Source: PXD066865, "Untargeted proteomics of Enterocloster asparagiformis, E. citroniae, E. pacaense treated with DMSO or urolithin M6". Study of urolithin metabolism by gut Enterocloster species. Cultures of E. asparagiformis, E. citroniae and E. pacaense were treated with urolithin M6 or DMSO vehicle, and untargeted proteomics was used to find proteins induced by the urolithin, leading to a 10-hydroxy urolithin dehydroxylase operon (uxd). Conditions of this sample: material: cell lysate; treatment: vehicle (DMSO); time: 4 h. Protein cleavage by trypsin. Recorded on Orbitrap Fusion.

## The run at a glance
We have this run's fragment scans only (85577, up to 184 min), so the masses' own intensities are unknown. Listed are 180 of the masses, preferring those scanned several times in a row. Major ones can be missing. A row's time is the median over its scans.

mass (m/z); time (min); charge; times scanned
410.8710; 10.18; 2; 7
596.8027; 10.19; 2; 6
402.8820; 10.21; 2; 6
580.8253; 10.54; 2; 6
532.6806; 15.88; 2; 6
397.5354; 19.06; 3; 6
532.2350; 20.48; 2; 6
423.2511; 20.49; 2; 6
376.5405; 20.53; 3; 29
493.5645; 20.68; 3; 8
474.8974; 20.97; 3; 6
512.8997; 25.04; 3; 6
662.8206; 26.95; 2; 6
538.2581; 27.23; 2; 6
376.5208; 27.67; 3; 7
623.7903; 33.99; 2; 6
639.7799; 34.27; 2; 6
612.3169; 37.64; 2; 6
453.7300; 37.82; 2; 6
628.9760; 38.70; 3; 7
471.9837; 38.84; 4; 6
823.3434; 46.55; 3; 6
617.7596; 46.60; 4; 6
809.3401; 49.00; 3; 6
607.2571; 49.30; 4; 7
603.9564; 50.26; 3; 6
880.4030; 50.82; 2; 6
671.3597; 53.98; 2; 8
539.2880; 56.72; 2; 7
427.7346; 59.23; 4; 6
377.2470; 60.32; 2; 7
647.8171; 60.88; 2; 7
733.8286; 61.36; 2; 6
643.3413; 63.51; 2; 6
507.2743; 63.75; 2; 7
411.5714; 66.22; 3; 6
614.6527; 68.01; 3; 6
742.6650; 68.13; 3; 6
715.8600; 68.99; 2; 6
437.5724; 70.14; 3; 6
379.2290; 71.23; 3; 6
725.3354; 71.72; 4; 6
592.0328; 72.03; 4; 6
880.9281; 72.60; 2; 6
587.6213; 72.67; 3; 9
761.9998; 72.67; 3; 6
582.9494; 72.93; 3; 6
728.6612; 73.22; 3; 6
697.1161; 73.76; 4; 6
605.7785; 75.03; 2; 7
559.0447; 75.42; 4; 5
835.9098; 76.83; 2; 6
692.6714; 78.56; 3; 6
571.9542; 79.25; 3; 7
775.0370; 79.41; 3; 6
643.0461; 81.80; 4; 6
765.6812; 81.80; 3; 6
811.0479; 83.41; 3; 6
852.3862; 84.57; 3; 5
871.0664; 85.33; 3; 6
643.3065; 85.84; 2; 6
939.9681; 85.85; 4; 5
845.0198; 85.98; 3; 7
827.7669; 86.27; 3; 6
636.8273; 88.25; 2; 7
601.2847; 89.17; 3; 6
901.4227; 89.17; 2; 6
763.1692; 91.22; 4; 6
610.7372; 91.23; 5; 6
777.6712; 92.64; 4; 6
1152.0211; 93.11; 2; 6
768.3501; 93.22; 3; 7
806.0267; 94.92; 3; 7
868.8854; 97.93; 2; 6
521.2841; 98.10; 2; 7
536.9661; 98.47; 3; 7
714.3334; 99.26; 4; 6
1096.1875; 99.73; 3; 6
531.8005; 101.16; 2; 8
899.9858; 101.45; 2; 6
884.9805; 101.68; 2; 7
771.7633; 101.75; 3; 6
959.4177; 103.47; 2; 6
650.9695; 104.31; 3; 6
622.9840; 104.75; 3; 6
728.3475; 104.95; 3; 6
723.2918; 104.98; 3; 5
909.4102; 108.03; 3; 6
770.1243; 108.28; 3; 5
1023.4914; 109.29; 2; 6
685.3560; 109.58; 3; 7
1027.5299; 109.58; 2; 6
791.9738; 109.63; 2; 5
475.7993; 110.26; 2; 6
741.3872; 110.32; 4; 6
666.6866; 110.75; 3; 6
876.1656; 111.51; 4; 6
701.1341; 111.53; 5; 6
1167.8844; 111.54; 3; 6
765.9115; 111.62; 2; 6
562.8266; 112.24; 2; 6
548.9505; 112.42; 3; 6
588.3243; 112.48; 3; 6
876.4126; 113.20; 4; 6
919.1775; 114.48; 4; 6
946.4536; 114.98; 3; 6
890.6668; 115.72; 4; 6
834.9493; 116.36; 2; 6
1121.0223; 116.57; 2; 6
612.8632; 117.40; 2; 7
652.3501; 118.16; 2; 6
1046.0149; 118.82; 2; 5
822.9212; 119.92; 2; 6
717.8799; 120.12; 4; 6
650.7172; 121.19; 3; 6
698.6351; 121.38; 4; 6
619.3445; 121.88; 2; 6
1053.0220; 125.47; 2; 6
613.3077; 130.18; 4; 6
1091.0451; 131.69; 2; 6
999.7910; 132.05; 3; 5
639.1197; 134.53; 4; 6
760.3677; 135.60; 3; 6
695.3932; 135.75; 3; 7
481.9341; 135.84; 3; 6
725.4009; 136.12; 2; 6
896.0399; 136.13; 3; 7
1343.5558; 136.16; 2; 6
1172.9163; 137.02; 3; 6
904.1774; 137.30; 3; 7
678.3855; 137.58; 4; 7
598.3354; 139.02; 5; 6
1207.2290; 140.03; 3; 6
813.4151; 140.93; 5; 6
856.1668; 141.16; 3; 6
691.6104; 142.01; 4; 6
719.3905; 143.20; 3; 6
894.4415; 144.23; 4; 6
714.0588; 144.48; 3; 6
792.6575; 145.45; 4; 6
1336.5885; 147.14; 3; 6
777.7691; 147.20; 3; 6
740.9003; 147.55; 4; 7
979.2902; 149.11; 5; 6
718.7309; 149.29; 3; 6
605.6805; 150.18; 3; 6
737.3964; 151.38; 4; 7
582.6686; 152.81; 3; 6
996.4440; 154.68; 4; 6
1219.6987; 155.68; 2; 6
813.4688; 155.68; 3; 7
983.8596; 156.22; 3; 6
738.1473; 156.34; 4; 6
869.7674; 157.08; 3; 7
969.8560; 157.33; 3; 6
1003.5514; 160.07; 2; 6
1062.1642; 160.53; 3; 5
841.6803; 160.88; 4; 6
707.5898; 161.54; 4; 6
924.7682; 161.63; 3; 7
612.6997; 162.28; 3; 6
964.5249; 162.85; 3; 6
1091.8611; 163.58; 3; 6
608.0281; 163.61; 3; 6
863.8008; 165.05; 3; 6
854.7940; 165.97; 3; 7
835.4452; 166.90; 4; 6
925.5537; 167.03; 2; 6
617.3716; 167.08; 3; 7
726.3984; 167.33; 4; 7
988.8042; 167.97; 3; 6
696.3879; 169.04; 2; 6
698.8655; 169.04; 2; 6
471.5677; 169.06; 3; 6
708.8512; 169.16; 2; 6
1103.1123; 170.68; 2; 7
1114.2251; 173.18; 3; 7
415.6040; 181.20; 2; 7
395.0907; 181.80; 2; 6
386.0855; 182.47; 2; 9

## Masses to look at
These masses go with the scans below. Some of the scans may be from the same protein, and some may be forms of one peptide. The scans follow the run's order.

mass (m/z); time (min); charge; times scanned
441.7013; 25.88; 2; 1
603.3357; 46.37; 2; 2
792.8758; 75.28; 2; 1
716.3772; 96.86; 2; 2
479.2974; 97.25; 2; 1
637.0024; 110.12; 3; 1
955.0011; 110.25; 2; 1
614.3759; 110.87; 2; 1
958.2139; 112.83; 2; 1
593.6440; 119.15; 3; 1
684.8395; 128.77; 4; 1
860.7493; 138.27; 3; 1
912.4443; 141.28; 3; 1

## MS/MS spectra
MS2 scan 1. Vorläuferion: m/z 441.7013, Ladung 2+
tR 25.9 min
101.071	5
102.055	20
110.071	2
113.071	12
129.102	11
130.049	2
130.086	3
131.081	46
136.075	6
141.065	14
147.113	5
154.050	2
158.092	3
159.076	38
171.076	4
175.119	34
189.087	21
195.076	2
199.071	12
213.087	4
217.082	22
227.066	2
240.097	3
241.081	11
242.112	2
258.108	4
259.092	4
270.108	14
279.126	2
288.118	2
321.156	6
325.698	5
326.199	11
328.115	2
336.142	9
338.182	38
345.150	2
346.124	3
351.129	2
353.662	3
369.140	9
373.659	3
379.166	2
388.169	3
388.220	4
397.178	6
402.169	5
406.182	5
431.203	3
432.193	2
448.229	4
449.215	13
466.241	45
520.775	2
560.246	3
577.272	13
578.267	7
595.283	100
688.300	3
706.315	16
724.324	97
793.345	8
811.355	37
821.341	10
Identified fragments:
y1 +R: 175.119
y2 +Y: 338.182
y3 +Q: 466.241
y4 +E: 595.283
y5 +E: 724.324
y6 +S: 811.355
y6++: 406.182
b2 +AS: 159.076
b3 +E: 288.118
y1-NH3: 158.092
y2-NH3: 321.156
y3-H2O: 448.229
y3-NH3: 449.215
y4-H2O: 577.272
y5-H2O: 706.315
y5-H2O++: 353.662
y6-H2O: 793.345
y6-H2O++: 397.178
b2-H2O: 141.065
b3-H2O: 270.108
a2: 131.081
internal-SE-CO: 189.087
internal-SE-H2O: 199.071
internal-SE: 217.082
internal-EQ-H2O: 240.097
internal-EE-H2O: 241.081
internal-EQ: 258.108
internal-EE: 259.092
internal-SEE-H2O: 328.115
internal-SEE: 346.124
imm Q: 101.071
imm E: 102.055
imm Y: 136.075
Ranking:
1. ASEEQYR (very strong)
From: PurE domain-containing protein (CLOSTASPAR_05205, C0D7F8, [Clostridium] asparagiforme)

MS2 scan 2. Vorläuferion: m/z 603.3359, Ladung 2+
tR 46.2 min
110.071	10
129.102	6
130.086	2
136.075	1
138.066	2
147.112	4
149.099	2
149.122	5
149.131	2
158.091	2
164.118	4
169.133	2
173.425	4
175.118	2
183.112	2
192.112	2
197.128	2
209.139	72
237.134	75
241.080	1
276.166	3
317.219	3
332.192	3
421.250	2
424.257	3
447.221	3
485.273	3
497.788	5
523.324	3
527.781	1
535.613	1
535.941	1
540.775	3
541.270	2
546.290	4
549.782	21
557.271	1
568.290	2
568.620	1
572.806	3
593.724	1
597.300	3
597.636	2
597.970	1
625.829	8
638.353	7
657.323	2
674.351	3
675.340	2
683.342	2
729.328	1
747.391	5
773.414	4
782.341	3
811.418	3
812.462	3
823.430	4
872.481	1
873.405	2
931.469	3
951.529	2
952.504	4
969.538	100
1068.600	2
Identified fragments:
y1 +K: 147.112
y3 +GQ: 332.192
y4 +D: 447.221
y5 +V: 546.290
y6 +Q: 674.351
y7 +V: 773.414
y8 +V: 872.481
y9 +P: 969.538
y9++: 485.273
y10 +V: 1068.600
b2 +HV: 237.134
y1-H2O: 129.102
y1-NH3: 130.086
y6-NH3: 657.323
y9-H2O: 951.529
y9-NH3: 952.504
a2: 209.139
internal-VP-CO: 169.133
internal-VP: 197.128
internal-PVVQ: 424.257
internal-PVVQV: 523.324
internal-PVVQVD: 638.353
imm H: 110.071
Ranking:
1. HVPVVQVDGQK (very strong)
From: Desulfoferrodoxin (ABID13_000734, A0A3E2VBE9, Enterocloster citroniae)

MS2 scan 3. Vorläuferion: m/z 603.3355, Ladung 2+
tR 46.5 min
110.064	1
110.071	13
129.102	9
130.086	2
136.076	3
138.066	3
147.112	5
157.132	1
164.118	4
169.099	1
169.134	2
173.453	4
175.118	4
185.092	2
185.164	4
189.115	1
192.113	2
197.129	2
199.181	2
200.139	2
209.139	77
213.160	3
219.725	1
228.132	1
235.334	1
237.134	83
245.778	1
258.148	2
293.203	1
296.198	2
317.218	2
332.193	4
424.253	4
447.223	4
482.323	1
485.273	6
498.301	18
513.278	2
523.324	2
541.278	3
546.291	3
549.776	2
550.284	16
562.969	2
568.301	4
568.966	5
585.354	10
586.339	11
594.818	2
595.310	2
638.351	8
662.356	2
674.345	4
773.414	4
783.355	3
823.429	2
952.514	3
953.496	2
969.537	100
The same precursor as scan 2 and at about the same time. Shared peaks include that scan's y1, y3, y4, y5, y6, y7, y9 and y9++.
Identified fragments:
y1 +K: 147.112
y3 +GQ: 332.193
y4 +D: 447.223
y5 +V: 546.291
y6 +Q: 674.345
y7 +V: 773.414
y9 +PV: 969.537
y9++: 485.273
b2 +HV: 237.134
y1-H2O: 129.102
y1-NH3: 130.086
y2-NH3: 258.148
y9-NH3: 952.514
a2: 209.139
prec-NH3++: 594.818
internal-VP-CO: 169.134
internal-VP: 197.129
internal-VPV: 296.198
internal-PVVQ: 424.253
internal-PVVQV: 523.324
internal-PVVQVD: 638.351
imm H: 110.071
Ranking:
1. HVPVVQVDGQK (very strong)
From: Desulfoferrodoxin (ABID13_000734, A0A3E2VBE9, Enterocloster citroniae)

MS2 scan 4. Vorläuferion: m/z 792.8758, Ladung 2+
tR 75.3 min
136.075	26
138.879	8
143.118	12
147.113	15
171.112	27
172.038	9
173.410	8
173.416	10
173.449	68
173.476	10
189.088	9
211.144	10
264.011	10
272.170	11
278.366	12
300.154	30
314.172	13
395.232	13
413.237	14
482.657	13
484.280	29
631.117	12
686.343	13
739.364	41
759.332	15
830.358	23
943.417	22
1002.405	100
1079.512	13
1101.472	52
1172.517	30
Identified fragments: -
Ranking: none found

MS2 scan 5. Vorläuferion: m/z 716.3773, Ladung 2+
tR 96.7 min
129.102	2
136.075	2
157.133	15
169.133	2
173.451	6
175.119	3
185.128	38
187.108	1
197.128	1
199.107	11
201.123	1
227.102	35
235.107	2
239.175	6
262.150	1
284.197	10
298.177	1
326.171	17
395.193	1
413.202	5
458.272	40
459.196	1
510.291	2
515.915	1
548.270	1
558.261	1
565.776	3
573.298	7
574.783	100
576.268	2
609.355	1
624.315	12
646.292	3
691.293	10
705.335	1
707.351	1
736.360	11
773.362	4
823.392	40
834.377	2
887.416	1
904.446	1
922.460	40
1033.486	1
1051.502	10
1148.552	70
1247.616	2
Identified fragments:
y1 +R: 175.119
y2 +S: 262.150
y4 +PV: 458.272
y5 +D: 573.298
y6 +Y: 736.360
y7 +S: 823.392
y8 +V: 922.460
y9 +E: 1051.502
y10 +P: 1148.552
y10++: 574.783
y11 +V: 1247.616
y11++: 624.315
b2 +AL: 185.128
b3 +V: 284.197
b5 +PE: 510.291
b6 +V: 609.355
y8-H2O: 904.446
y9-H2O: 1033.486
y10-H2O++: 565.776
a2: 157.133
internal-VP-CO: 169.133
internal-VS: 187.108
internal-VP: 197.128
internal-PE-CO: 199.107
internal-PE: 227.102
internal-VPE: 326.171
internal-PEVS: 413.202
internal-PEVSY: 576.268
internal-PEVSYD: 691.293
imm Y: 136.075
Ranking:
1. ALVPEVSYDPVSR (very strong)
From: PurE domain-containing protein (CLOSTASPAR_05205, C0D7F8, [Clostridium] asparagiforme)

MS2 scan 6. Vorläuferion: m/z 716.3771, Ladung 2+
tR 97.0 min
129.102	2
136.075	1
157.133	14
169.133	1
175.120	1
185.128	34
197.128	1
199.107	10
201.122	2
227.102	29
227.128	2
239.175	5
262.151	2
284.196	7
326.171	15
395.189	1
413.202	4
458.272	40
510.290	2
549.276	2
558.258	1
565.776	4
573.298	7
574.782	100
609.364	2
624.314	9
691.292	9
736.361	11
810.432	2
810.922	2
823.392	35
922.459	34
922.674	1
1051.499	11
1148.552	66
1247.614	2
The same precursor as scan 5 and at about the same time. The peaks in common include that scan's y6, y7, y8, y9, y10, y10++, y11 and y11++.
Identified fragments:
y1 +R: 175.120
y2 +S: 262.151
y4 +PV: 458.272
y5 +D: 573.298
y6 +Y: 736.361
y7 +S: 823.392
y8 +V: 922.459
y9 +E: 1051.499
y10 +P: 1148.552
y10++: 574.782
y11 +V: 1247.614
y11++: 624.314
b2 +AL: 185.128
b3 +V: 284.196
b5 +PE: 510.290
b6 +V: 609.364
y10-H2O++: 565.776
a2: 157.133
internal-VP-CO: 169.133
internal-VP: 197.128
internal-PE-CO: 199.107
internal-PE: 227.102
internal-VPE: 326.171
internal-PEVS: 413.202
internal-PEVSYD: 691.292
imm Y: 136.075
Ranking:
1. ALVPEVSYDPVSR (very strong)
From: PurE domain-containing protein (CLOSTASPAR_05205, C0D7F8, [Clostridium] asparagiforme)

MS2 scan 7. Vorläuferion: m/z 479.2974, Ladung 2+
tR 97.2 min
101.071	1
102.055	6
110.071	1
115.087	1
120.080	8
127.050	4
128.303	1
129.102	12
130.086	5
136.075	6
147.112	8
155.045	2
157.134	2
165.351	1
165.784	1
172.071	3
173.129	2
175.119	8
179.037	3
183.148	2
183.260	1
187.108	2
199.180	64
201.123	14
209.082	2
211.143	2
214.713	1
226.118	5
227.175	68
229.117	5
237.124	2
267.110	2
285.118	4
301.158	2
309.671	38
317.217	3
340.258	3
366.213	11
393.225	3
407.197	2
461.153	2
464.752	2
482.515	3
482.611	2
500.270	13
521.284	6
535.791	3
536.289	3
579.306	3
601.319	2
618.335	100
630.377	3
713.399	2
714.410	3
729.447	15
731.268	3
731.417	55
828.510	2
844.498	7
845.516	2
Identified fragments:
y1 +R: 175.119
y3 +AF: 393.225
y4 +Q: 521.284
y5 +P: 618.335
y5++: 309.671
y6 +L: 731.417
y6++: 366.213
y7 +I: 844.498
b2 +II: 227.175
b3 +L: 340.258
y5-NH3++: 301.158
a2: 199.180
internal-LP-CO: 183.148
internal-LP: 211.143
internal-PQ: 226.118
imm Q: 101.071
imm F: 120.080
Ranking:
1. IILPQAFR (very strong)
From: ABC transporter, permease protein (CLOSTASPAR_02696, C0D0B3, [Clostridium] asparagiforme)

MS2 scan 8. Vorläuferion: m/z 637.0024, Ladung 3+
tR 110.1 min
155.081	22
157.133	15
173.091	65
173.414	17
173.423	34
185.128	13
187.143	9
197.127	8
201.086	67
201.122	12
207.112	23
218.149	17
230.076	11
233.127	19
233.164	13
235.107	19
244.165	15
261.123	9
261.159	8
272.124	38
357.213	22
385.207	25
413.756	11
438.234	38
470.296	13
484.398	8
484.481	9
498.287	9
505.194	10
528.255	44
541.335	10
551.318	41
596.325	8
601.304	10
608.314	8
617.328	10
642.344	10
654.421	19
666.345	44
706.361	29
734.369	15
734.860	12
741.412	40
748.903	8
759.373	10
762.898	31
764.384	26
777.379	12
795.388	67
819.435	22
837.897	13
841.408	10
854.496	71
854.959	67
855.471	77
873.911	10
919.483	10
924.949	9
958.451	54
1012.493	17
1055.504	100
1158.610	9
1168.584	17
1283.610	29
Identified fragments:
y2 +AK: 218.149
y4 +GY: 438.234
y5 +L: 551.318
y6 +D: 666.345
y7 +E: 795.388
y8 +Y: 958.451
y9 +P: 1055.504
y9++: 528.255
y10 +L: 1168.584
y11 +D: 1283.610
y12++ +K: 706.361
y13++ +L: 762.898
y14++ +L: 819.435
y15++ +A: 854.959
y16++ +E: 919.483
b2 +AE: 201.086
b3 +A: 272.124
b4 +L: 385.207
b5 +L: 498.287
b7 +KD: 741.412
b8 +L: 854.496
y2-NH3: 201.122
y7-H2O: 777.379
a2: 173.091
a4: 357.213
a5: 470.296
internal-AL-CO: 157.133
internal-AL: 185.128
internal-YA-CO: 207.112
internal-PY-CO: 233.127
internal-YA: 235.107
internal-PY: 261.123
internal-PYED: 505.194
Ranking:
1. AEALLKDLPYEDLGYAK (very strong)
From: PurE domain-containing protein (CLOSTASPAR_05205, C0D7F8, [Clostridium] asparagiforme)

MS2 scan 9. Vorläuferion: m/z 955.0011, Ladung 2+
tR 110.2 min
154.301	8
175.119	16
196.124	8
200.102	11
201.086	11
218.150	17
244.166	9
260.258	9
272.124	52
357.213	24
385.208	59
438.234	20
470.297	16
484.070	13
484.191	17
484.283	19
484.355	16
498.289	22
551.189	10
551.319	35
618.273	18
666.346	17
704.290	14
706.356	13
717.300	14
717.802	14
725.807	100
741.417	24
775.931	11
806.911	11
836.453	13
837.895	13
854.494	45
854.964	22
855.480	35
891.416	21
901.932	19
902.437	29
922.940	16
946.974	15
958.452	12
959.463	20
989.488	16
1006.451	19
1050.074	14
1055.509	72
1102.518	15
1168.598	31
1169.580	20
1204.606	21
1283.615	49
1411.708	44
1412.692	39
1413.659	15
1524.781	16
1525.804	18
The same neutral mass as scan 8, in a different charge state and at about the same time. Recurring here: that scan's y5, y6, y8, y9, y10, y11, y12++ and y15++.
Identified fragments:
y2 +AK: 218.150
y4 +GY: 438.234
y5 +L: 551.319
y6 +D: 666.346
y8 +YE: 958.452
y9 +P: 1055.509
y10 +L: 1168.598
y11 +D: 1283.615
y12 +K: 1411.708
y12++: 706.356
y13 +L: 1524.781
y15++ +AL: 854.964
b2 +AE: 201.086
b3 +A: 272.124
b4 +L: 385.208
b5 +L: 498.289
b7 +KD: 741.417
b8 +L: 854.494
a4: 357.213
a5: 470.297
internal-PYEDL: 618.273
Ranking:
1. AEALLKDLPYEDLGYAK (very strong)
From: PurE domain-containing protein (CLOSTASPAR_05205, C0D7F8, [Clostridium] asparagiforme)

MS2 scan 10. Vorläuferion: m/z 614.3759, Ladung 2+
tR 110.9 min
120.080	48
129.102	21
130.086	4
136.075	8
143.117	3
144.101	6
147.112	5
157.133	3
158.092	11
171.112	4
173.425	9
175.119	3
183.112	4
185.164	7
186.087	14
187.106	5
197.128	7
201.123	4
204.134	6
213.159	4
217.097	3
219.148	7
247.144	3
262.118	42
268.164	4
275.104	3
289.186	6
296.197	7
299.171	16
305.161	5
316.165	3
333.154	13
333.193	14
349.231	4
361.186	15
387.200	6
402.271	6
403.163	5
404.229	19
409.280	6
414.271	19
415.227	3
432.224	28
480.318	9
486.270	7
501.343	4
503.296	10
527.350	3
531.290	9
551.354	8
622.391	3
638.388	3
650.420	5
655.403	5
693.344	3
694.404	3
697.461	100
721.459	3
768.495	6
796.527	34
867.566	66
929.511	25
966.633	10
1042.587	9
Identified fragments:
y1 +K: 147.112
y3 +AA: 289.186
y4 +L: 402.271
y5 +V: 501.343
y7 +PV: 697.461
y7++: 349.231
y8 +V: 796.527
y9 +A: 867.566
y10 +V: 966.633
b3 +GGF: 262.118
b4 +V: 361.186
b5 +A: 432.224
b6 +V: 531.290
y1-H2O: 129.102
y1-NH3: 130.086
y2-NH3: 201.123
a4: 333.193
a5: 404.229
a6: 503.296
internal-VA-CO: 143.117
internal-VA: 171.112
internal-VL-CO: 185.164
internal-VP: 197.128
internal-VL: 213.159
internal-FV-CO: 219.148
internal-FV: 247.144
internal-AVP: 268.164
internal-VPV: 296.197
internal-PVVL: 409.280
internal-PVVLA: 480.318
internal-PVVLAA: 551.354
imm F: 120.080
Ranking:
1. GGFVAVPVVLAAK (very strong)
From: UDP-N-acetylglucosamine--N-acetylmuramyl-(pentapeptide) pyrophosphoryl-undecaprenol N-acetylglucosamine transferase (murG, A0ABV2FWU5, Enterocloster citroniae)

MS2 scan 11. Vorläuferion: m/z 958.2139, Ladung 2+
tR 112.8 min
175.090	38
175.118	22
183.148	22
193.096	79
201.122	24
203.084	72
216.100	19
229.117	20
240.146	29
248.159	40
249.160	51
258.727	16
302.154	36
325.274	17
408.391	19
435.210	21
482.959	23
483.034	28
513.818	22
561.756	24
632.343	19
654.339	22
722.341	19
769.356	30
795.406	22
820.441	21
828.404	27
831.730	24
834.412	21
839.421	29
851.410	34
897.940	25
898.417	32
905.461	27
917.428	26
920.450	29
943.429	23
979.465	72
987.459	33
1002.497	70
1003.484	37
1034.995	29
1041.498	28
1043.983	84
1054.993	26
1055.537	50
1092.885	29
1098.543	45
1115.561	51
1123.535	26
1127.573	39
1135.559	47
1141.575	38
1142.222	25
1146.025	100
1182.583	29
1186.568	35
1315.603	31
Identified fragments: -
Ranking: unknown

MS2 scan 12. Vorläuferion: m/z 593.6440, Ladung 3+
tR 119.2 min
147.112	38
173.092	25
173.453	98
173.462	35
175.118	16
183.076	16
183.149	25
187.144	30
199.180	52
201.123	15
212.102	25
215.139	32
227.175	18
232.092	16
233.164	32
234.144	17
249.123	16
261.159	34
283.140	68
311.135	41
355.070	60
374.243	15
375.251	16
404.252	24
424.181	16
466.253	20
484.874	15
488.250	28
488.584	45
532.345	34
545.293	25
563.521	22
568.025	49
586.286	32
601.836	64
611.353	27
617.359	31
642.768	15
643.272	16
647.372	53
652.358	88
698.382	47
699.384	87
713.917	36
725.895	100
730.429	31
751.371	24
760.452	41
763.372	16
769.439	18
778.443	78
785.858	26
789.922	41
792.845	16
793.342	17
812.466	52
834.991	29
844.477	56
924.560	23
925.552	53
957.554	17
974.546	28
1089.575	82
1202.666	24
Identified fragments:
y1 +K: 147.112
y5: 532.345
y6 +D: 647.372
y7 +I: 760.452
y9 +DV: 974.546
y10 +D: 1089.575
y10++: 545.293
y11 +I: 1202.666
y11++: 601.836
y12++ +T: 652.358
y13++ +F: 725.895
y15++ +GA: 789.922
b2-H2O: 183.076
b4-H2O: 311.135
a2: 173.092
Ranking:
1. EAGAFTIDDVIDGISKK (very strong)
From: MazG family protein (CLOSTASPAR_06650, C0DBJ5, [Clostridium] asparagiforme)

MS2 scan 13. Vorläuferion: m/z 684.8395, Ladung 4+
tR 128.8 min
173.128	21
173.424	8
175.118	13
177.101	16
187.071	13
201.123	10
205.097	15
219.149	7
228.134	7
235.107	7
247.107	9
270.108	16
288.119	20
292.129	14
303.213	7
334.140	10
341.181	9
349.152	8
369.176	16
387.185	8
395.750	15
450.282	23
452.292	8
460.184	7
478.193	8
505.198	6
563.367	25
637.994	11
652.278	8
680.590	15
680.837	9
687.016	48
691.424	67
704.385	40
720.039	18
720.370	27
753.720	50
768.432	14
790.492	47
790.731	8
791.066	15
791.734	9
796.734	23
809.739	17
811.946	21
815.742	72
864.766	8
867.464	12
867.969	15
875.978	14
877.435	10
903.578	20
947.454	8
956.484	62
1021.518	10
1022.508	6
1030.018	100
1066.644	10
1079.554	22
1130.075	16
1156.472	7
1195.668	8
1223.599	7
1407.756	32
Identified fragments:
y1 +R: 175.118
y2 +K: 303.213
y3 +F: 450.282
y4 +I: 563.367
y5 +Q: 691.424
y6 +V: 790.492
y6++: 395.750
y7 +L: 903.578
y7++: 452.292
y8 +Y: 1066.644
y11 +PDE: 1407.756
y11++: 704.385
y12++ +K: 768.432
y13++ +S: 811.946
y14++ +Q: 875.978
y15++ +C[+58.0055]: 956.484
y15+++: 637.994
y16++ +F: 1030.018
y16+++: 687.016
y17++ +V: 1079.554
y17+++: 720.039
y18++ +T: 1130.075
y18+++: 753.720
y19+++ +E: 796.734
y20+++ +G: 815.742
y21+++ +F: 864.766
b3 +SGF: 292.129
b4 +G: 349.152
b5 +E: 478.193
y14-NH3++: 867.464
b5-H2O: 460.184
internal-TV-CO: 173.128
internal-GF-CO: 177.101
internal-GE: 187.071
internal-TV: 201.123
internal-GF: 205.097
internal-VQ: 228.134
internal-GET-H2O: 270.108
internal-GET: 288.119
internal-FGE: 334.140
internal-KPD: 341.181
internal-GETV: 387.185
y17+++ isotope: 720.370
y14-NH3++ isotope: 867.969
Ranking:
1. SGFGETVFC[+58.0055]QSKPDEYLVQIFKR (strong)
From: PurE domain-containing protein (CLOSTASPAR_05205, C0D7F8, [Clostridium] asparagiforme)

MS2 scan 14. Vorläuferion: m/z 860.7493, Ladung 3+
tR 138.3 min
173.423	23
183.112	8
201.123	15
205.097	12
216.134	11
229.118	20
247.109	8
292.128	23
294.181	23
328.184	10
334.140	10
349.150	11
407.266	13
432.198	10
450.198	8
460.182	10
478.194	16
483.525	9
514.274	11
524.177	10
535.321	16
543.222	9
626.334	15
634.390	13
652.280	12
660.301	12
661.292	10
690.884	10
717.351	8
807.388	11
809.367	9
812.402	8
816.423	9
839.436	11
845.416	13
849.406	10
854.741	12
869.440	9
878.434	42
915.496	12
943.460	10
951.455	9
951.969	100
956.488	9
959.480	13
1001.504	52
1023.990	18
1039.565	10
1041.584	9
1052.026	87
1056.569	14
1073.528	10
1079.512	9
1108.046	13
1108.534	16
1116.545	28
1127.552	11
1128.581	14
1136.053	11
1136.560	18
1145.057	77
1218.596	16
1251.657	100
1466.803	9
Compared with scan 13, the neutral mass is about 156.10 Da lighter. The peaks in common include that scan's b3, b4 and b5. Shifted by that mass: that scan's y3 to 294.181 (y2 here), y4 to 407.266 (y3 here), y5 to 535.321 (y4 here), y6 to 634.390 (y5 here), y11 to 1251.657 (y10 here).
Identified fragments:
y2 +FK: 294.181
y3 +I: 407.266
y4 +Q: 535.321
y5 +V: 634.390
y10: 1251.657
y10++: 626.334
y12 +SK: 1466.803
y14++ +C[+58.0055]Q: 878.434
y15++ +F: 951.969
y16++ +V: 1001.504
y17++ +T: 1052.026
y18++ +E: 1116.545
y19++ +G: 1145.057
y20++ +F: 1218.596
b3 +SGF: 292.128
b4 +G: 349.150
b5 +E: 478.194
y14-H2O++: 869.440
y15-NH3++: 943.460
y18-NH3++: 1108.046
y19-H2O++: 1136.053
b5-H2O: 460.182
b7-H2O: 660.301
a5: 450.198
prec-H2O+++: 854.741
internal-TV-H2O: 183.112
internal-TV: 201.123
internal-GF: 205.097
internal-SK: 216.134
internal-FGE: 334.140
internal-FC[+58.0055]QS: 524.177
y19-H2O++ isotope: 1136.560
Ranking:
1. SGFGETVFC[+58.0055]QSKPDEYLVQIFK (strong)
From: PurE domain-containing protein (CLOSTASPAR_05205, C0D7F8, [Clostridium] asparagiforme)

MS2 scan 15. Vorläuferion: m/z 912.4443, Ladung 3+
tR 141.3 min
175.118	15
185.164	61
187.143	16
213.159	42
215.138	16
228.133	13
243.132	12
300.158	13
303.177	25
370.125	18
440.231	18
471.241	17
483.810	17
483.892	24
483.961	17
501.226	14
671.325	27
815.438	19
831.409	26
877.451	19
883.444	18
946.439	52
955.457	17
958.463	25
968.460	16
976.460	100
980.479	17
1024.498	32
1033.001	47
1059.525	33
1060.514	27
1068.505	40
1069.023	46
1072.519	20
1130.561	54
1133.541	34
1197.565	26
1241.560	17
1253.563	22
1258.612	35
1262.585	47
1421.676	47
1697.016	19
Identified fragments:
y1 +R: 175.118
y2 +Q: 303.177
y3 +H: 440.231
y6 +DLY: 831.409
y7 +D: 946.439
y8 +I: 1059.525
y9 +A: 1130.561
y10 +Q: 1258.612
y11 +Y: 1421.676
y16++: 976.460
y17++ +I: 1033.001
y18++ +A: 1068.505
y20++ +EE: 1197.565
b2 +VL: 213.159
b4 +EE: 471.241
b6 +EA: 671.325
y17-NH3++: 1024.498
y21-NH3++: 1253.563
b9-H2O: 968.460
a2: 185.164
internal-TL-CO: 187.143
internal-TL: 215.138
internal-LE: 243.132
Ranking:
1. VLEEEAISDNTLYQAIDDLYHQR (very strong)
From: UDP-N-acetylglucosamine--N-acetylmuramyl-(pentapeptide) pyrophosphoryl-undecaprenol N-acetylglucosamine transferase (murG, A0ABV2FWU5, Enterocloster citroniae)

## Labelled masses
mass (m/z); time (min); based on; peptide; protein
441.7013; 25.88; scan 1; ASEEQYR; PurE domain-containing protein (C0D7F8)
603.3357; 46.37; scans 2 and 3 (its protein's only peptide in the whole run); HVPVVQVDGQK; Desulfoferrodoxin (A0A3E2VBE9) (rests on one peptide)
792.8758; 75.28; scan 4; not assigned; -
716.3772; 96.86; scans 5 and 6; ALVPEVSYDPVSR; PurE domain-containing protein (C0D7F8)
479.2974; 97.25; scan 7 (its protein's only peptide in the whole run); IILPQAFR; ABC transporter, permease protein (C0D0B3) (rests on one peptide)
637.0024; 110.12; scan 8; AEALLKDLPYEDLGYAK; PurE domain-containing protein (C0D7F8)
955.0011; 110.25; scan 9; AEALLKDLPYEDLGYAK; PurE domain-containing protein (C0D7F8)
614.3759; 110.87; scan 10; GGFVAVPVVLAAK; murG
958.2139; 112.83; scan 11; not assigned; -
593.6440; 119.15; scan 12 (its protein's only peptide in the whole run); EAGAFTIDDVIDGISKK; MazG family protein (C0DBJ5) (rests on one peptide)
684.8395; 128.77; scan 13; SGFGETVFC[+58.0055]QSKPDEYLVQIFKR; PurE domain-containing protein (C0D7F8)
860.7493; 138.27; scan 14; SGFGETVFC[+58.0055]QSKPDEYLVQIFK; PurE domain-containing protein (C0D7F8)
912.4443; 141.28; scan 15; VLEEEAISDNTLYQAIDDLYHQR; murG

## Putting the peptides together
- Scans 1, 5, 6, 8, 9, 13 and 14: 5 peptides of PurE domain-containing protein (CLOSTASPAR_05205, C0D7F8, [Clostridium] asparagiforme). These scans cover residues 20-36, 45-67, 80-86 and 90-102 of its 247 residues.
- Scans 10 and 15: 2 peptides of UDP-N-acetylglucosamine--N-acetylmuramyl-(pentapeptide) pyrophosphoryl-undecaprenol N-acetylglucosamine transferase (murG, A0ABV2FWU5, Enterocloster citroniae). These scans cover residues 99-111 and 304-326 of its 356 residues.